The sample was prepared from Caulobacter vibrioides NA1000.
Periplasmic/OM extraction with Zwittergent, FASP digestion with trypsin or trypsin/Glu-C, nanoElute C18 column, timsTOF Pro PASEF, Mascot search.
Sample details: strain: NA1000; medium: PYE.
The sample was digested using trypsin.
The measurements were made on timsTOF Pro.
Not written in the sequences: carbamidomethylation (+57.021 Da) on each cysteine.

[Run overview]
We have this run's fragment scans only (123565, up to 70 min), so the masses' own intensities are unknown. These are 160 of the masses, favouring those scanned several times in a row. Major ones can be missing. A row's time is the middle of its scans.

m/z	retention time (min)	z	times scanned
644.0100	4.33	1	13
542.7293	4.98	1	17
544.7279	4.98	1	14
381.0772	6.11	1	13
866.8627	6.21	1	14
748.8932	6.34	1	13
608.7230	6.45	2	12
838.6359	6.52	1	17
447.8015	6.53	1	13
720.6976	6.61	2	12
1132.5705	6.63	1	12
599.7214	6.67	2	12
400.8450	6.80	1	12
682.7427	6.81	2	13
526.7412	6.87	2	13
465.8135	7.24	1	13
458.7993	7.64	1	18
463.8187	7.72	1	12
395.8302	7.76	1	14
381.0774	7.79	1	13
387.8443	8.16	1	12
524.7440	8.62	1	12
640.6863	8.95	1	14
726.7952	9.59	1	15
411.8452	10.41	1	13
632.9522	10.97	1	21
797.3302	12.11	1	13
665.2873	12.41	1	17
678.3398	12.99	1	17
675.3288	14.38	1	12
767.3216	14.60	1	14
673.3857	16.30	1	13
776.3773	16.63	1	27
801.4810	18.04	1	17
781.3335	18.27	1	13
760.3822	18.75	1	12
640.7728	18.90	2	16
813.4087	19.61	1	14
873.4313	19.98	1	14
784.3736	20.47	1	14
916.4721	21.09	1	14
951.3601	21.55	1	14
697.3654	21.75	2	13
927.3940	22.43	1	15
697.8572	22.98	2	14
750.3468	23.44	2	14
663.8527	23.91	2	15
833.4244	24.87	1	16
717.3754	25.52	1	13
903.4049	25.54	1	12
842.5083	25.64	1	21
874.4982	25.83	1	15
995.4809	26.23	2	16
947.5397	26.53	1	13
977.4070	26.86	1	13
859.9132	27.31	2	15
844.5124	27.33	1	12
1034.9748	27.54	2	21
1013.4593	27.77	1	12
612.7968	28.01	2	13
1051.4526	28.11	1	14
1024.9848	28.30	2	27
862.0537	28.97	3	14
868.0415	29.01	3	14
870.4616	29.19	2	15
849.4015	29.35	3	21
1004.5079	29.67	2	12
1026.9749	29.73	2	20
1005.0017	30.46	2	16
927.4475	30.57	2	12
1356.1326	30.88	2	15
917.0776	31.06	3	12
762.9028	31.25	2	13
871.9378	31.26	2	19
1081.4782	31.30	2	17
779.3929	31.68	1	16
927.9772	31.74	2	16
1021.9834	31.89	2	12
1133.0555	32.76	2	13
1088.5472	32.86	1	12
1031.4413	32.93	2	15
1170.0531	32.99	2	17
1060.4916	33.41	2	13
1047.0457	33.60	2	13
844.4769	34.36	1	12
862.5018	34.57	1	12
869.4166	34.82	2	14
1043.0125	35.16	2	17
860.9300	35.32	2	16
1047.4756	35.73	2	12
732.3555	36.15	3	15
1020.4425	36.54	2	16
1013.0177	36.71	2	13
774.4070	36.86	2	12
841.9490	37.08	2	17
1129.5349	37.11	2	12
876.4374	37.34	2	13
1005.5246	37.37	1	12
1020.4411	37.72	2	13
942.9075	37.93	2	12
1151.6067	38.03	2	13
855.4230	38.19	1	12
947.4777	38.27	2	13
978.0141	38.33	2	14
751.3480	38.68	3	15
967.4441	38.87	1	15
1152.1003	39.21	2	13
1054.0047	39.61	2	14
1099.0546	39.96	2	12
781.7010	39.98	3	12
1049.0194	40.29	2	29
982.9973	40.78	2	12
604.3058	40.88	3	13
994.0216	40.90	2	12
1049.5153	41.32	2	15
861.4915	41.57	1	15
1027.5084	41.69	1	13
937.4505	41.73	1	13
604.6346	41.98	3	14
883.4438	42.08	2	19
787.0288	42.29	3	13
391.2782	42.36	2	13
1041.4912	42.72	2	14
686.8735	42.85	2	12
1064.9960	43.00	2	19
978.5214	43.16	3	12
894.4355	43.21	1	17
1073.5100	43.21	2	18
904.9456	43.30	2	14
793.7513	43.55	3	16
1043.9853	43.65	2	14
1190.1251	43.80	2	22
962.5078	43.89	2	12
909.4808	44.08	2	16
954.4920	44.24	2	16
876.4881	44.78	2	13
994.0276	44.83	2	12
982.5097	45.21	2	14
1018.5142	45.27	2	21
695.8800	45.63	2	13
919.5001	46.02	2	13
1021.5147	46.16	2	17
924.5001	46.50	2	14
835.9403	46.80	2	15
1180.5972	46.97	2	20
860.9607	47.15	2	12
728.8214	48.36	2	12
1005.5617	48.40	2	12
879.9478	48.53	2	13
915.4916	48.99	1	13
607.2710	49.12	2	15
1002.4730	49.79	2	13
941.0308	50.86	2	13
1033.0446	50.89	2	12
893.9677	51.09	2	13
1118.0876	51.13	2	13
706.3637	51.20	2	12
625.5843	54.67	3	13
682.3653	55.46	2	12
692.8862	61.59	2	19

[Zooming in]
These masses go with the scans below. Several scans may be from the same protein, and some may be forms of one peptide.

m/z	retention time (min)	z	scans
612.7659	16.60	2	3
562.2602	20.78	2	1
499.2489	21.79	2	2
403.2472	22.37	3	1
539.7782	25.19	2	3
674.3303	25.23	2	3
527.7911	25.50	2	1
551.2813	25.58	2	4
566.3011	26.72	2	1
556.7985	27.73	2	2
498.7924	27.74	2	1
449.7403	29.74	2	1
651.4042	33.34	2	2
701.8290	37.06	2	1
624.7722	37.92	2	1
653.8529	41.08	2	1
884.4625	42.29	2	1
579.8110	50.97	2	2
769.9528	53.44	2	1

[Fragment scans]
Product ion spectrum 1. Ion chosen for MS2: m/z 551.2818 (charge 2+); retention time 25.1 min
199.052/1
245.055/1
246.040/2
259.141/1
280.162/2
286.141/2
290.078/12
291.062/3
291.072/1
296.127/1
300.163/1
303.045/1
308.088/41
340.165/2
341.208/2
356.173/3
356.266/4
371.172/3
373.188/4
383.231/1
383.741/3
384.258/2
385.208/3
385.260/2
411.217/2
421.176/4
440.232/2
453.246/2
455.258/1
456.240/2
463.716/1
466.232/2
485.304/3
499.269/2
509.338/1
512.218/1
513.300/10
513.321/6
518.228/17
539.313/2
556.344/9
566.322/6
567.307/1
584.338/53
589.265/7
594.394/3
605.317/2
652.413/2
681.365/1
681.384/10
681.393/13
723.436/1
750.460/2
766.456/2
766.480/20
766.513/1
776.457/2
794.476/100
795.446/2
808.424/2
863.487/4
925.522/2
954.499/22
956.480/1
Annotated peaks: 308.088 [y2 +CE]; 421.176 [y3 +I]; 518.228 [y4 +P]; 589.265 [y5 +A]; 384.258 [b4]; 513.300 [b5 +E]; 584.338 [b6 +A]; 681.393 [b7 +P]; 794.476 [b8 +I]; 954.499 [b9 +C]; 290.078 [y2-H2O]; 566.322 [b6-H2O]; 567.307 [b6-NH3]; 776.457 [b8-H2O]; 356.266 [a4]; 485.304 [a5]; 556.344 [a6]; 766.480 [a8]; 286.141 [GVE internal]; 371.172 [PIC internal]; 385.208 [VGVE internal]
Ranking:
1. KVGVEAPICE: 99%

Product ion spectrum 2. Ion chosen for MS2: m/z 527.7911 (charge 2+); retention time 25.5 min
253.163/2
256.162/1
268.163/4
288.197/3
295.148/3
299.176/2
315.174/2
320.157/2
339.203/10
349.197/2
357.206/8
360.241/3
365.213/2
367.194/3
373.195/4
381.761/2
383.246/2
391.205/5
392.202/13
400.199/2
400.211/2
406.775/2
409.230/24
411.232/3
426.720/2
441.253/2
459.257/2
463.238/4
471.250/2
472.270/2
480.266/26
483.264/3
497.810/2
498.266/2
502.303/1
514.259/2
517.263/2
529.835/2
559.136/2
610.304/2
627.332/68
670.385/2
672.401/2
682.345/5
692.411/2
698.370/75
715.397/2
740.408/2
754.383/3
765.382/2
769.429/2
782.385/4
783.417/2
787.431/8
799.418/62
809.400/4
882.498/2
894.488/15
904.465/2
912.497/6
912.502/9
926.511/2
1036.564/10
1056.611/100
Annotated peaks: 409.230 [y3 +PHR]; 480.266 [y4 +A]; 627.332 [y5 +F]; 698.370 [y6 +A]; 799.418 [y7 +T]; 400.211 [y7++]; 912.502 [y8 +L]; 256.162 [b3 +AAL]; 295.148 [y2-NH3]; 392.202 [y3-NH3]; 463.238 [y4-NH3]; 610.304 [y5-NH3]; 782.385 [y7-NH3]; 391.205 [y7-H2O++]; 894.488 [y8-H2O]; 483.264 [y9-H2O++]; 339.203 [b4-H2O]; 320.157 [TAF internal]
Ranking:
1. AALTAFAPHR: 99%

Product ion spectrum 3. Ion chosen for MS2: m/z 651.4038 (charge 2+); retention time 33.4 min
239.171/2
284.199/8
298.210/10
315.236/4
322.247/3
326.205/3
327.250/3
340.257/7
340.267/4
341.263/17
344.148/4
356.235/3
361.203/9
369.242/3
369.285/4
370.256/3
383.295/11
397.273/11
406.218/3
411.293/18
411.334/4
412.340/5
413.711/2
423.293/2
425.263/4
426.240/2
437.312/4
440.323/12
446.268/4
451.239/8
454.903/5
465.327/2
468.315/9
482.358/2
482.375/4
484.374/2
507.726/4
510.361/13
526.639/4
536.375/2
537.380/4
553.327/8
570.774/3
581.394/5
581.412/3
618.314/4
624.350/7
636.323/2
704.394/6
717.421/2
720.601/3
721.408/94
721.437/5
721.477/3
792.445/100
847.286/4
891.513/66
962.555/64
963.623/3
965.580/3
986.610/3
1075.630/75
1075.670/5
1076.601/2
Annotated peaks: 425.263 [y3 +HLR]; 553.327 [y4 +Q]; 624.350 [y5 +A]; 721.408 [y6 +P]; 361.203 [y6++]; 792.445 [y7 +A]; 891.513 [y8 +V]; 446.268 [y8++]; 962.555 [y9 +A]; 1075.630 [y10 +L]; 340.257 [b3 +LIL]; 411.293 [b4 +A]; 510.361 [b5 +V]; 581.394 [b6 +A]; 704.394 [y6-NH3]; 322.247 [b3-H2O]; 298.210 [ILA internal]
Ranking:
1. LILAVAPAQHLR: 99%

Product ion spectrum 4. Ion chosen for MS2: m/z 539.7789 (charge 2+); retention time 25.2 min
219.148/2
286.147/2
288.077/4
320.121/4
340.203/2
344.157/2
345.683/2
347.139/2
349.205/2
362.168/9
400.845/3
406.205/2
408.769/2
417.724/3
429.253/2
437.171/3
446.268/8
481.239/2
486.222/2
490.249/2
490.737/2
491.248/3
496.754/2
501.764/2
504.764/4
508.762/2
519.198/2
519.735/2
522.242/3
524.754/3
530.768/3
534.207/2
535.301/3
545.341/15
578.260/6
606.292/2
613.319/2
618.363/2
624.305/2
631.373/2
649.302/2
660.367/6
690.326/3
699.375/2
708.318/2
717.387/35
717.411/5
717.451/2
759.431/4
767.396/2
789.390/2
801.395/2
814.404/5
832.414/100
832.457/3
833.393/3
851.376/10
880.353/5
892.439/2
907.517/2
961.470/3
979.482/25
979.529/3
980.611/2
Annotated peaks: 446.268 [y4]; 545.341 [y5 +V]; 660.367 [y6 +D]; 717.387 [y7 +G]; 832.414 [y8 +D]; 979.482 [y9 +F]; 490.249 [y9++]; 362.168 [b3 +VFD]; 833.393 [b8]; 429.253 [y4-NH3]; 699.375 [y7-H2O]; 814.404 [y8-H2O]; 961.470 [y9-H2O]; 481.239 [y9-H2O++]; 344.157 [b3-H2O]; 219.148 [a2]; 530.768 [precursor-H2O++]; 320.121 [FDG internal]
Ranking:
1. VFDGDVVTAR: 99%

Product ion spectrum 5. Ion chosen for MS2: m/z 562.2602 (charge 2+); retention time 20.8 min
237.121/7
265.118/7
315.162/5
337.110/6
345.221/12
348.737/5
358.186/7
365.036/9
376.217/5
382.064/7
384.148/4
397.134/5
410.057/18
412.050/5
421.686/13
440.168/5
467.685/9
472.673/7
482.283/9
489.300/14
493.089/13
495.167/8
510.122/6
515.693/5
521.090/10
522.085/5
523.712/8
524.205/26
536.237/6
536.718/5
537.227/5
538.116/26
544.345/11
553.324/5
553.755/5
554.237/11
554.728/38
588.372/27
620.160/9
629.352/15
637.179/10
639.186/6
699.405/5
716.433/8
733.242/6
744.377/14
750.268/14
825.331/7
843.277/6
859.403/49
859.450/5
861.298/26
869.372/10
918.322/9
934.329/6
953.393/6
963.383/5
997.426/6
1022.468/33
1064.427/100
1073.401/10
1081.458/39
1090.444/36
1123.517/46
Annotated peaks: 345.221 [y3 +AVR]; 482.283 [y4 +H]; 629.352 [y5 +F]; 744.377 [y6 +D]; 859.403 [y7 +D]; 1022.468 [y8 +Y]; 265.118 [b2 +TY]; 495.167 [b4 +DD]; 237.121 [a2]; 1123.517 [precursor]
Ranking:
1. TYDDFHAVR: 99%

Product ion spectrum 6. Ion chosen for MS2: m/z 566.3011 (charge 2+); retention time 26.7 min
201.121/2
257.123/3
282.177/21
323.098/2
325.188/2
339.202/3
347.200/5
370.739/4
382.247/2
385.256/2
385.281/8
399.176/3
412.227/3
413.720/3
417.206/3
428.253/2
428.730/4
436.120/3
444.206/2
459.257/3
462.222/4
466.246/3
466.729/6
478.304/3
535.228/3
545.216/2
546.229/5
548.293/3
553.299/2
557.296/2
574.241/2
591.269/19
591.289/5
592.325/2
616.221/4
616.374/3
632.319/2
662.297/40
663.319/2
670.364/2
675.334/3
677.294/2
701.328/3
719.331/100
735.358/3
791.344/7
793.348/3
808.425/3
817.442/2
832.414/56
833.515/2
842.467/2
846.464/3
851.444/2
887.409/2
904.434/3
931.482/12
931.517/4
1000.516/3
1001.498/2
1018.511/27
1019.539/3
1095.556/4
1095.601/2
Annotated peaks: 347.200 [y3 +ATR]; 462.222 [y4 +D]; 591.269 [y5 +E]; 662.297 [y6 +A]; 719.331 [y7 +G]; 832.414 [y8 +L]; 931.482 [y9 +V]; 466.246 [y9++]; 1018.511 [y10 +S]; 201.121 [b2 +IS]; 670.364 [b7]; 574.241 [y5-NH3]; 701.328 [y7-H2O]; 1000.516 [y10-H2O]; 1001.498 [y10-NH3]; 282.177 [b3-H2O]; 557.296 [precursor-H2O++]
Ranking:
1. ISVLGAEDATR: 99%

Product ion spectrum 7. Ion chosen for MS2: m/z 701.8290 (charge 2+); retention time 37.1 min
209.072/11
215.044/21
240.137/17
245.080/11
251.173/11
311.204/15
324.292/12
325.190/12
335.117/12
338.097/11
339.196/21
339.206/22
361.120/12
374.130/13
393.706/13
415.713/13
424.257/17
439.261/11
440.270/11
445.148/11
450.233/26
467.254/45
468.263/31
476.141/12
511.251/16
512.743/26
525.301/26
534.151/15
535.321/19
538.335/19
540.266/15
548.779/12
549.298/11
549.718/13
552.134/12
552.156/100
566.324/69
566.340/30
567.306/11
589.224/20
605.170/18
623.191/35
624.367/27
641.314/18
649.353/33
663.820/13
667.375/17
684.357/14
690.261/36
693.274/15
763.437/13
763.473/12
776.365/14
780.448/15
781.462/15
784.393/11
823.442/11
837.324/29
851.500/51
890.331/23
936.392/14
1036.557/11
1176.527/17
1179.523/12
Annotated peaks: 552.156 [y4]; 623.191 [y5 +A]; 837.324 [y7 +TL]; 936.392 [y8 +V]; 325.190 [b3 +NLP]; 467.254 [b5 +AA]; 566.324 [b6 +V]; 667.375 [b7 +T]; 780.448 [b8 +L]; 851.500 [b9 +A]; 245.080 [y2-H2O]; 534.151 [y4-H2O]; 450.233 [b5-NH3]; 549.298 [b6-NH3]; 649.353 [b7-H2O]; 763.437 [b8-NH3]; 439.261 [a5]; 476.141 [ACED internal]
Ranking:
1. NLPAAVTLACEDE: 99%

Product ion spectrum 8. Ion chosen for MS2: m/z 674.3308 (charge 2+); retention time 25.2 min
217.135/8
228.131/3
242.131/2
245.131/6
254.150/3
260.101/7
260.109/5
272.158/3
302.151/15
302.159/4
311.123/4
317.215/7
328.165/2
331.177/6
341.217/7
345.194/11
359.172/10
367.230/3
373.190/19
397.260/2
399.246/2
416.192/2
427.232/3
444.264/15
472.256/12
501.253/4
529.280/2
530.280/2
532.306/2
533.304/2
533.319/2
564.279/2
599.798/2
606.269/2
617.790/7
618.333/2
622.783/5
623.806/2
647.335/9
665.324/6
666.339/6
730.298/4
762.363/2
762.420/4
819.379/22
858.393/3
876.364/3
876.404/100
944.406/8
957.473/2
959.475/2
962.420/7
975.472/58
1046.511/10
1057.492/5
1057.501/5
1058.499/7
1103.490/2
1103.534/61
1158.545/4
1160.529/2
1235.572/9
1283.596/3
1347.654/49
Annotated peaks: 317.215 [y3 +GLK]; 532.306 [y6 +SGA]; 647.335 [y7 +D]; 762.363 [y8 +D]; 819.379 [y9 +G]; 876.404 [y10 +G]; 975.472 [y11 +V]; 1046.511 [y12 +A]; 1103.534 [y13 +G]; 617.790 [y14++ +M]; 245.131 [b2 +LM]; 302.151 [b3 +G]; 373.190 [b4 +A]; 472.256 [b5 +V]; 529.280 [b6 +G]; 858.393 [y10-H2O]; 957.473 [y11-H2O]; 217.135 [a2]; 345.194 [a4]; 444.264 [a5]; 665.324 [precursor-H2O++]; 1347.654 [precursor]; 359.172 [MGAV internal]
Ranking:
1. LMGAVGGDDSGAGLK: 99%

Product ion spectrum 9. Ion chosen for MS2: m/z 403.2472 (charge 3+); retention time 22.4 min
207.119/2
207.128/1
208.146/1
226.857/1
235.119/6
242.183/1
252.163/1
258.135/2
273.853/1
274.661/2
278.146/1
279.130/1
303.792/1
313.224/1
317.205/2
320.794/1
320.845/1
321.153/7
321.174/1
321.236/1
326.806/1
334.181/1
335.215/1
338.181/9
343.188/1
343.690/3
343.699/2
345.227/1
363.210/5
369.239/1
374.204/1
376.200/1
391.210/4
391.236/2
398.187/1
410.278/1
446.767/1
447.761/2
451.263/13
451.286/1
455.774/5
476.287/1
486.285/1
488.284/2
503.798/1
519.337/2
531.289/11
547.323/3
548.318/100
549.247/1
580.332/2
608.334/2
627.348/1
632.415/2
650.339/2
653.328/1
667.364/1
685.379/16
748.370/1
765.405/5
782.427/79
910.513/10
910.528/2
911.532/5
Annotated peaks: 338.181 [y2 +YR]; 451.263 [y3 +I]; 548.318 [y4 +P]; 274.661 [y4++]; 685.379 [y5 +H]; 343.188 [y5++]; 782.427 [y6 +P]; 910.528 [y7 +K]; 455.774 [y7++]; 321.153 [y2-NH3]; 531.289 [y4-NH3]; 765.405 [y6-NH3]; 503.798 [y8-NH3++]; 235.119 [PH internal]; 242.183 [IK internal]; 313.224 [AIK internal]; 363.210 [KPH internal]; 374.204 [PIY internal]
Ranking:
1. LAIKPHPIYR: 99%

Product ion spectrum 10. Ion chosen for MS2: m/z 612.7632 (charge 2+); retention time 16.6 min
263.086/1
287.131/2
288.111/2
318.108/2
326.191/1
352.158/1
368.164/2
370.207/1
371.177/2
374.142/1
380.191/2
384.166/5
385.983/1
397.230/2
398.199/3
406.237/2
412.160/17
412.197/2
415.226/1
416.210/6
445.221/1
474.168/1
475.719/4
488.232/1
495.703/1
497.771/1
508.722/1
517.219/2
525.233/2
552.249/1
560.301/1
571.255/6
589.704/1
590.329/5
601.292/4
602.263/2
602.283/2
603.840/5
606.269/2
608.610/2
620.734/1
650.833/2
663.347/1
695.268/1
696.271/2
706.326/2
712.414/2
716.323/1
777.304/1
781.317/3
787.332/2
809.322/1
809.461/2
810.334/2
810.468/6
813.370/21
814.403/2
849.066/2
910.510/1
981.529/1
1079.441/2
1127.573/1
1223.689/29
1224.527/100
Annotated peaks: 416.210 [y4]; 601.292 [y6 +AN]; 716.323 [y7 +D]; 813.370 [y8 +P]; 475.719 [y9++ +H]; 412.160 [b3 +[Gln->pyro-Glu]-QYH]; 695.268 [b6 +PDA]; 809.322 [b7 +N]; 398.199 [y4-H2O]; 384.166 [a3]; 1224.527 [precursor]
Ranking:
1. [Gln->pyro-Glu]-QYHPDANPGDK: 99%

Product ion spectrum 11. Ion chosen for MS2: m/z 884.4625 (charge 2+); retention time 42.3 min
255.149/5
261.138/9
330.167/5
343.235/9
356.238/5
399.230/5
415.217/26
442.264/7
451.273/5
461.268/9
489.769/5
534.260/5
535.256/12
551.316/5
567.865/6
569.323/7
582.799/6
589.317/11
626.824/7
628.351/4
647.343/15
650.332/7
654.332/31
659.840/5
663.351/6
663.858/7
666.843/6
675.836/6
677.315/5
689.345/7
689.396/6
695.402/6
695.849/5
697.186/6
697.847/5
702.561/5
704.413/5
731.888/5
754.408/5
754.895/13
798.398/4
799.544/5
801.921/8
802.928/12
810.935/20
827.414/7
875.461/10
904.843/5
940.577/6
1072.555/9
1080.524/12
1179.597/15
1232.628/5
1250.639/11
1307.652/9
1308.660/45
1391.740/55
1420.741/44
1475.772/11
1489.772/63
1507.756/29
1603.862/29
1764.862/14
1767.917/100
Annotated peaks: 461.268 [y4]; 589.317 [y6 +AG]; 1072.555 [y11]; 663.351 [y13++ +PR]; 1080.524 [b10]; 1179.597 [b11 +V]; 1250.639 [b12 +A]; 1307.652 [b13 +G]; 654.332 [b13++]; 1420.741 [b14 +L]; 1507.756 [b15 +S]; 810.935 [b16++ +L]; 330.167 [y3-H2O]; 1308.660 [y13-NH3]; 1232.628 [b12-H2O]; 1489.772 [b15-H2O]; 1603.862 [b16-NH3]; 801.921 [b16-H2O++]; 875.461 [precursor-H2O++]; 1767.917 [precursor]; 663.858 [y13++ isotope]
Ranking:
1. VDDLPRPGETVAGLSLE: 99%

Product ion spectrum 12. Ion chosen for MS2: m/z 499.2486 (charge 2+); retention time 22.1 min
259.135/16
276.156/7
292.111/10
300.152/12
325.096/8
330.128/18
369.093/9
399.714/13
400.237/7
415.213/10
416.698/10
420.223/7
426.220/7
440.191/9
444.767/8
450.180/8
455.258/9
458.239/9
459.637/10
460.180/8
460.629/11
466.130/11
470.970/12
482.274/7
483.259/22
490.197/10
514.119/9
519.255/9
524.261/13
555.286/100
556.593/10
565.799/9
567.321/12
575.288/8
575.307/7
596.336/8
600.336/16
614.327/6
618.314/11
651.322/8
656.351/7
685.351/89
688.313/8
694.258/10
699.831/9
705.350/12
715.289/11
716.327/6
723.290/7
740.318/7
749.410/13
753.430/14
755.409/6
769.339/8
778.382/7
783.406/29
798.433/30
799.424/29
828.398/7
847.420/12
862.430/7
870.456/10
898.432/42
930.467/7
Annotated peaks: 458.239 [y4]; 555.286 [y5 +P]; 783.406 [y7 +DL]; 898.432 [y8 +D]; 330.128 [b3 +VDD]; 482.274 [DLPR internal]
Ranking:
1. VDDLPRPGE: 99%

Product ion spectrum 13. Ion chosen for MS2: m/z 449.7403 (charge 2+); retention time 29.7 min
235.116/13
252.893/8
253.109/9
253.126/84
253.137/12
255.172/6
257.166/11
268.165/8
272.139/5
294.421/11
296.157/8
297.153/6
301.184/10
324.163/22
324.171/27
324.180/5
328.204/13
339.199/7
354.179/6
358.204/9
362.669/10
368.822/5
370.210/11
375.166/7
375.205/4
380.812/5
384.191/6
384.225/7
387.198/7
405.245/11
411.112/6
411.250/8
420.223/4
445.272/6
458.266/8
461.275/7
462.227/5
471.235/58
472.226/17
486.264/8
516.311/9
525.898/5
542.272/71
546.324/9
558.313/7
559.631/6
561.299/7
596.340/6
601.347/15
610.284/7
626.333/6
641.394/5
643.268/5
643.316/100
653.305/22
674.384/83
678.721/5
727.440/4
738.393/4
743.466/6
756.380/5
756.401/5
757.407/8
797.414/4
Relative to scan 2, this peptide measures about 156.10 Da lighter. Shifted by that mass: that scan's y3 to 253.126 (y2 here), y4 to 324.163 (y3 here), y5 to 471.235 (y4 here), y6 to 542.272 (y5 here), y7 to 643.316 (y6 here).
Annotated peaks: 253.126 [y2 +PH]; 324.163 [y3 +A]; 471.235 [y4 +F]; 542.272 [y5 +A]; 643.316 [y6 +T]; 756.401 [y7 +L]; 235.116 [y2-H2O]; 738.393 [y7-H2O]; 339.199 [b4-H2O]; 387.198 [AFAP internal]
Ranking:
1. AALTAFAPH: 99%

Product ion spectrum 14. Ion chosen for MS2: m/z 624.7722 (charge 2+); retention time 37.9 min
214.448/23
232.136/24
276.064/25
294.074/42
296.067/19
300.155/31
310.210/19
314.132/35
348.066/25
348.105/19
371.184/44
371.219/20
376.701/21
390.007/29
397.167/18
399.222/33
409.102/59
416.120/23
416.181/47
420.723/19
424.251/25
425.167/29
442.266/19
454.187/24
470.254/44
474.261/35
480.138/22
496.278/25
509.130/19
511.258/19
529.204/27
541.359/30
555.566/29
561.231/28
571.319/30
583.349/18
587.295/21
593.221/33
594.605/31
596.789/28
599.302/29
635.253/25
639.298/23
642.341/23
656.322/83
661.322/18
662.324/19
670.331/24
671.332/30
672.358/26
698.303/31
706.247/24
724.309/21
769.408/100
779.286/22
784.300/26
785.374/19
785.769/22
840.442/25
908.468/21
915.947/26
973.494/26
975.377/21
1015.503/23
Annotated peaks: 294.074 [y2 +CD]; 409.102 [y3 +D]; 480.138 [y4 +A]; 593.221 [y5 +L]; 779.286 [y7 +AD]; 470.254 [b5]; 656.322 [b7 +AD]; 769.408 [b8 +L]; 840.442 [b9 +A]; 276.064 [y2-H2O]; 442.266 [a5]; 300.155 [ADL internal]; 399.222 [VADL internal]
Ranking:
1. AVADLADLADCD: 85%
2. other: 15%

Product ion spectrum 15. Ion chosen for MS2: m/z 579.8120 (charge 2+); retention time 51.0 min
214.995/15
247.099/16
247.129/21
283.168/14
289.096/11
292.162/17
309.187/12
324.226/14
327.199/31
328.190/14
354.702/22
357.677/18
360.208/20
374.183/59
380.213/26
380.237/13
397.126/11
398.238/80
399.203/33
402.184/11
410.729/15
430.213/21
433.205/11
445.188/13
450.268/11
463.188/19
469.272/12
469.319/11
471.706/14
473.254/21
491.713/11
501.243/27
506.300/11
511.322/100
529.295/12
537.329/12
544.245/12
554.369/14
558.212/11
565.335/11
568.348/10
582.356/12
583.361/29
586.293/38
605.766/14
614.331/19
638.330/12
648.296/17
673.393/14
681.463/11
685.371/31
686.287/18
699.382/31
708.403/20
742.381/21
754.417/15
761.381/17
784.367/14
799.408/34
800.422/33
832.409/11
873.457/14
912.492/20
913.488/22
Annotated peaks: 247.129 [y2 +VE]; 360.208 [y3 +I]; 648.296 [y6 +ACG]; 761.381 [y7 +I]; 832.409 [y8 +A]; 327.199 [b3 +NVL]; 398.238 [b4 +A]; 511.322 [b5 +I]; 582.356 [b6 +A]; 742.381 [b7 +C]; 799.408 [b8 +G]; 912.492 [b9 +I]; 309.187 [b3-H2O]; 565.335 [b6-NH3]; 289.096 [ACG internal]; 913.488 [b9 isotope]
Ranking:
1. NVLAIACGIVE: 99%

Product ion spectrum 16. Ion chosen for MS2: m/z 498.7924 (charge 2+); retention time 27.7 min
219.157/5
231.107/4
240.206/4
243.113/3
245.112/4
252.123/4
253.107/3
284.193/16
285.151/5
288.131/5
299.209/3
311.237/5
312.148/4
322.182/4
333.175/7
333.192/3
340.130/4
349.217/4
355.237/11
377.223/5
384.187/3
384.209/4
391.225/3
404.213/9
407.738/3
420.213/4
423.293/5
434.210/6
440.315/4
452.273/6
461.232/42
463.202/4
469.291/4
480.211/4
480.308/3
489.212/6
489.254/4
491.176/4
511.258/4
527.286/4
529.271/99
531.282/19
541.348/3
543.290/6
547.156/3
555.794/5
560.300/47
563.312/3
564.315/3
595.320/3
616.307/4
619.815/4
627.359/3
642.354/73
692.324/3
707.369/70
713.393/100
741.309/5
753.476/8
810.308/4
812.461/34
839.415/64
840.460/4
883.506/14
Annotated peaks: 245.112 [y2 +PE]; 529.271 [y5 +GAR]; 642.354 [y6 +L]; 713.393 [y7 +A]; 812.461 [y8 +V]; 883.506 [y9 +A]; 284.193 [b3 +LAV]; 355.237 [b4 +A]; 384.187 [y3-NH3]; 511.258 [y5-H2O]
Ranking:
1. LAVALGARPE: 99%

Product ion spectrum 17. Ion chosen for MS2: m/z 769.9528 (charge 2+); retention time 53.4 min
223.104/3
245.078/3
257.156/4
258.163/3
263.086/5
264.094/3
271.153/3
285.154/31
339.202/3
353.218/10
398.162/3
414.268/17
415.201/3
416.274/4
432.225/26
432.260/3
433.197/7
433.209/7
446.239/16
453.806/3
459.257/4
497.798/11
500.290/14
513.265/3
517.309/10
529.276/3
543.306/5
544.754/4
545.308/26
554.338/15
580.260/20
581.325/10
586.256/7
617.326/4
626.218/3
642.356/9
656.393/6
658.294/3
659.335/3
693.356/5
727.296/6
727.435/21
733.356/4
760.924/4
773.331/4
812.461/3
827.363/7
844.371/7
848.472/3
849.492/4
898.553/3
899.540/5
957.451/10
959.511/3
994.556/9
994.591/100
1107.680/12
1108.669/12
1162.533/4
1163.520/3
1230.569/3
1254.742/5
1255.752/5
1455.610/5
Annotated peaks: 414.268 [y4]; 543.306 [y5 +E]; 656.393 [y6 +L]; 727.435 [y7 +A]; 994.591 [y10 +PGI]; 497.798 [y10++]; 1107.680 [y11 +L]; 554.338 [y11++]; 1254.742 [y12 +F]; 285.154 [b3 +NAV]; 432.225 [b4 +F]; 545.308 [b5 +L]; 642.356 [b6 +P]; 812.461 [b8 +GI]; 415.201 [b4-NH3]; 257.156 [a3]; 517.309 [a5]; 339.202 [PGIA internal]; 581.325 [PGIALE internal]; 1255.752 [y12 isotope]
Ranking:
1. NAVFLPGIALEPGIK: 99%

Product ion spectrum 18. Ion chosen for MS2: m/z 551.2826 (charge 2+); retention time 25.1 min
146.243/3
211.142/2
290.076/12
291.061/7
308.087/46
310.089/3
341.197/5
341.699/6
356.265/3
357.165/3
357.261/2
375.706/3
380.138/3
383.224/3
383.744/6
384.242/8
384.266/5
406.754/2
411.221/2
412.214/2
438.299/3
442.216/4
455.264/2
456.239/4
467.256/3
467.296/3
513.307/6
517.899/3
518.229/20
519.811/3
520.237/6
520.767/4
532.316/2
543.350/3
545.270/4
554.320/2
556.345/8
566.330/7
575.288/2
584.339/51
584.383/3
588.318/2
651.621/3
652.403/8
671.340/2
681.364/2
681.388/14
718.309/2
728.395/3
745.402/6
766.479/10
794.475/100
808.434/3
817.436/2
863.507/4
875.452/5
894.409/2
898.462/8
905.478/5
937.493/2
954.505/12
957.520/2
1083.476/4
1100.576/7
Same precursor as scan 1 and at about the same time. Shared peaks include that scan's b4, b5, b6, b7, b8, b9, y2 and y4.
Annotated peaks: 308.087 [y2 +CE]; 518.229 [y4 +PI]; 718.309 [y6 +EA]; 384.266 [b4]; 513.307 [b5 +E]; 584.339 [b6 +A]; 681.388 [b7 +P]; 341.197 [b7++]; 794.475 [b8 +I]; 954.505 [b9 +C]; 290.076 [y2-H2O]; 211.142 [b2-NH3]; 566.330 [b6-H2O]; 937.493 [b9-NH3]; 356.265 [a4]; 556.345 [a6]; 766.479 [a8]; 411.221 [EAPI internal]
Ranking:
1. KVGVEAPICE: 99%

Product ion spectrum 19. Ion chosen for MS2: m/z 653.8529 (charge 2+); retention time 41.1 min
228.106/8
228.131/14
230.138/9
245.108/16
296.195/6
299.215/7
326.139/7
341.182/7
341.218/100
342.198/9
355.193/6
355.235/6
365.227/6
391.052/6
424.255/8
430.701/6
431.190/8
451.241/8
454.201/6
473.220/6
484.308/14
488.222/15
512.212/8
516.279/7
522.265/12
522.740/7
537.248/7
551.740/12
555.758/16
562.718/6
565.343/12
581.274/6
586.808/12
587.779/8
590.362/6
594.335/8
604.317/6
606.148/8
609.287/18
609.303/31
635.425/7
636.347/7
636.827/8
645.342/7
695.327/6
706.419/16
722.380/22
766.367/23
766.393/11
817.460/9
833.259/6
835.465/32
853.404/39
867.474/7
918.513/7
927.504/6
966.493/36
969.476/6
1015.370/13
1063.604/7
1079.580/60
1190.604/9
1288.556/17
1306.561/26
Annotated peaks: 245.108 [y2 +PE]; 695.327 [y6]; 766.367 [y7 +A]; 853.404 [y8 +S]; 966.493 [y9 +L]; 1079.580 [y10 +L]; 604.317 [y11++ +Q]; 228.131 [b2 +VQ]; 341.218 [b3 +L]; 1190.604 [y11-NH3]; 645.342 [precursor-NH3++]; 355.235 [QLL internal]
Ranking:
1. VQLLSALAHEPE: 99%

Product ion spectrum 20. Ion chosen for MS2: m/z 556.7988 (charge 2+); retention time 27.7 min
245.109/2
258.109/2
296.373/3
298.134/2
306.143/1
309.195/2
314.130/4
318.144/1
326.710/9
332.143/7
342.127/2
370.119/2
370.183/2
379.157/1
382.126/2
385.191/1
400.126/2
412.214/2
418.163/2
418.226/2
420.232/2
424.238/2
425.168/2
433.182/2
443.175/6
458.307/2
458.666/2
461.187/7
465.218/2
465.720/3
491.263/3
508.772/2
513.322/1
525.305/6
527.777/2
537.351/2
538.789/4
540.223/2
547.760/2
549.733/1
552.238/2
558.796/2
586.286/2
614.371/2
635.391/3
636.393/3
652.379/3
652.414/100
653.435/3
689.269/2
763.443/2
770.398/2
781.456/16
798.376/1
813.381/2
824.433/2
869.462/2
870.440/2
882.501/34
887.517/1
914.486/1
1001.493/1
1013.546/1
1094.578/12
Annotated peaks: 458.307 [y4]; 652.414 [y6 +PP]; 326.710 [y6++]; 781.456 [y7 +E]; 882.501 [y8 +T]; 332.143 [b3 +TET]; 461.187 [b4 +E]; 635.391 [y6-NH3]; 763.443 [y7-H2O]; 443.175 [b4-H2O]
Ranking:
1. TETEPPLLGR: 85%
2. other: 15%

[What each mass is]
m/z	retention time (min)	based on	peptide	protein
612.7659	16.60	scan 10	[Gln->pyro-Glu]-QYHPDANPGDK	DnaJ-class molecular chaperone (A0A0H3CBN0)
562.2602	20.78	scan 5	TYDDFHAVR	ABC transporter ATP-binding protein (A0A0H3CC83)
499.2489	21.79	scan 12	VDDLPRPGE	rbsK
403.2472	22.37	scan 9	LAIKPHPIYR	DnaJ-class molecular chaperone (A0A0H3CBN0)
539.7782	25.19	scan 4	VFDGDVVTAR	ABC transporter ATP-binding protein (A0A0H3CC83)
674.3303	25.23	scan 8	LMGAVGGDDSGAGLK	rbsK
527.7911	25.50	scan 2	AALTAFAPHR	gpsA
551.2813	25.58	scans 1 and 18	KVGVEAPICE	gpsA
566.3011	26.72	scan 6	ISVLGAEDATR	ABC transporter ATP-binding protein (A0A0H3CC83)
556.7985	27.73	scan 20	TETEPPLLGR	fzlA
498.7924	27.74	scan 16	LAVALGARPE	gpsA
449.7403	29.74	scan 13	AALTAFAPH	gpsA
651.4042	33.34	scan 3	LILAVAPAQHLR	gpsA
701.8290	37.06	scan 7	NLPAAVTLACEDE	gpsA
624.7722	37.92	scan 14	AVADLADLADCD	gpsA
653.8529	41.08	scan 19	VQLLSALAHEPE	ABC transporter ATP-binding protein (A0A0H3CC83)
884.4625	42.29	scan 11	VDDLPRPGETVAGLSLE	rbsK
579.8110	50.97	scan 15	NVLAIACGIVE	gpsA
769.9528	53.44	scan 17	NAVFLPGIALEPGIK	gpsA

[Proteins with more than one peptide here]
- Scans 1, 2, 3, 7, 13, 14, 15, 16, 17 and 18: 9 peptides of Glycerol-3-phosphate dehydrogenase [NAD(P)+] (gpsA, P58141). These scans cover residues 48-96, 145-157, 191-201, 224-233 and 294-303 of its 331 residues.
- Scans 4, 5, 6 and 19: 4 peptides of ABC transporter ATP-binding protein (CCNA_03408, A0A0H3CC83). These scans cover residues 13-21, 61-71, 141-152 and 211-220 of its 305 residues.
- Scans 8, 11 and 12: 3 peptides of Ribokinase (rbsK, A0A0H3C8D6). These scans cover residues 17-33 and 56-70 of its 303 residues.
- Scans 9 and 10: 2 peptides of DnaJ-class molecular chaperone (CCNA_02860, A0A0H3CBN0). These scans cover residues 30-40 and 208-217 of its 314 residues.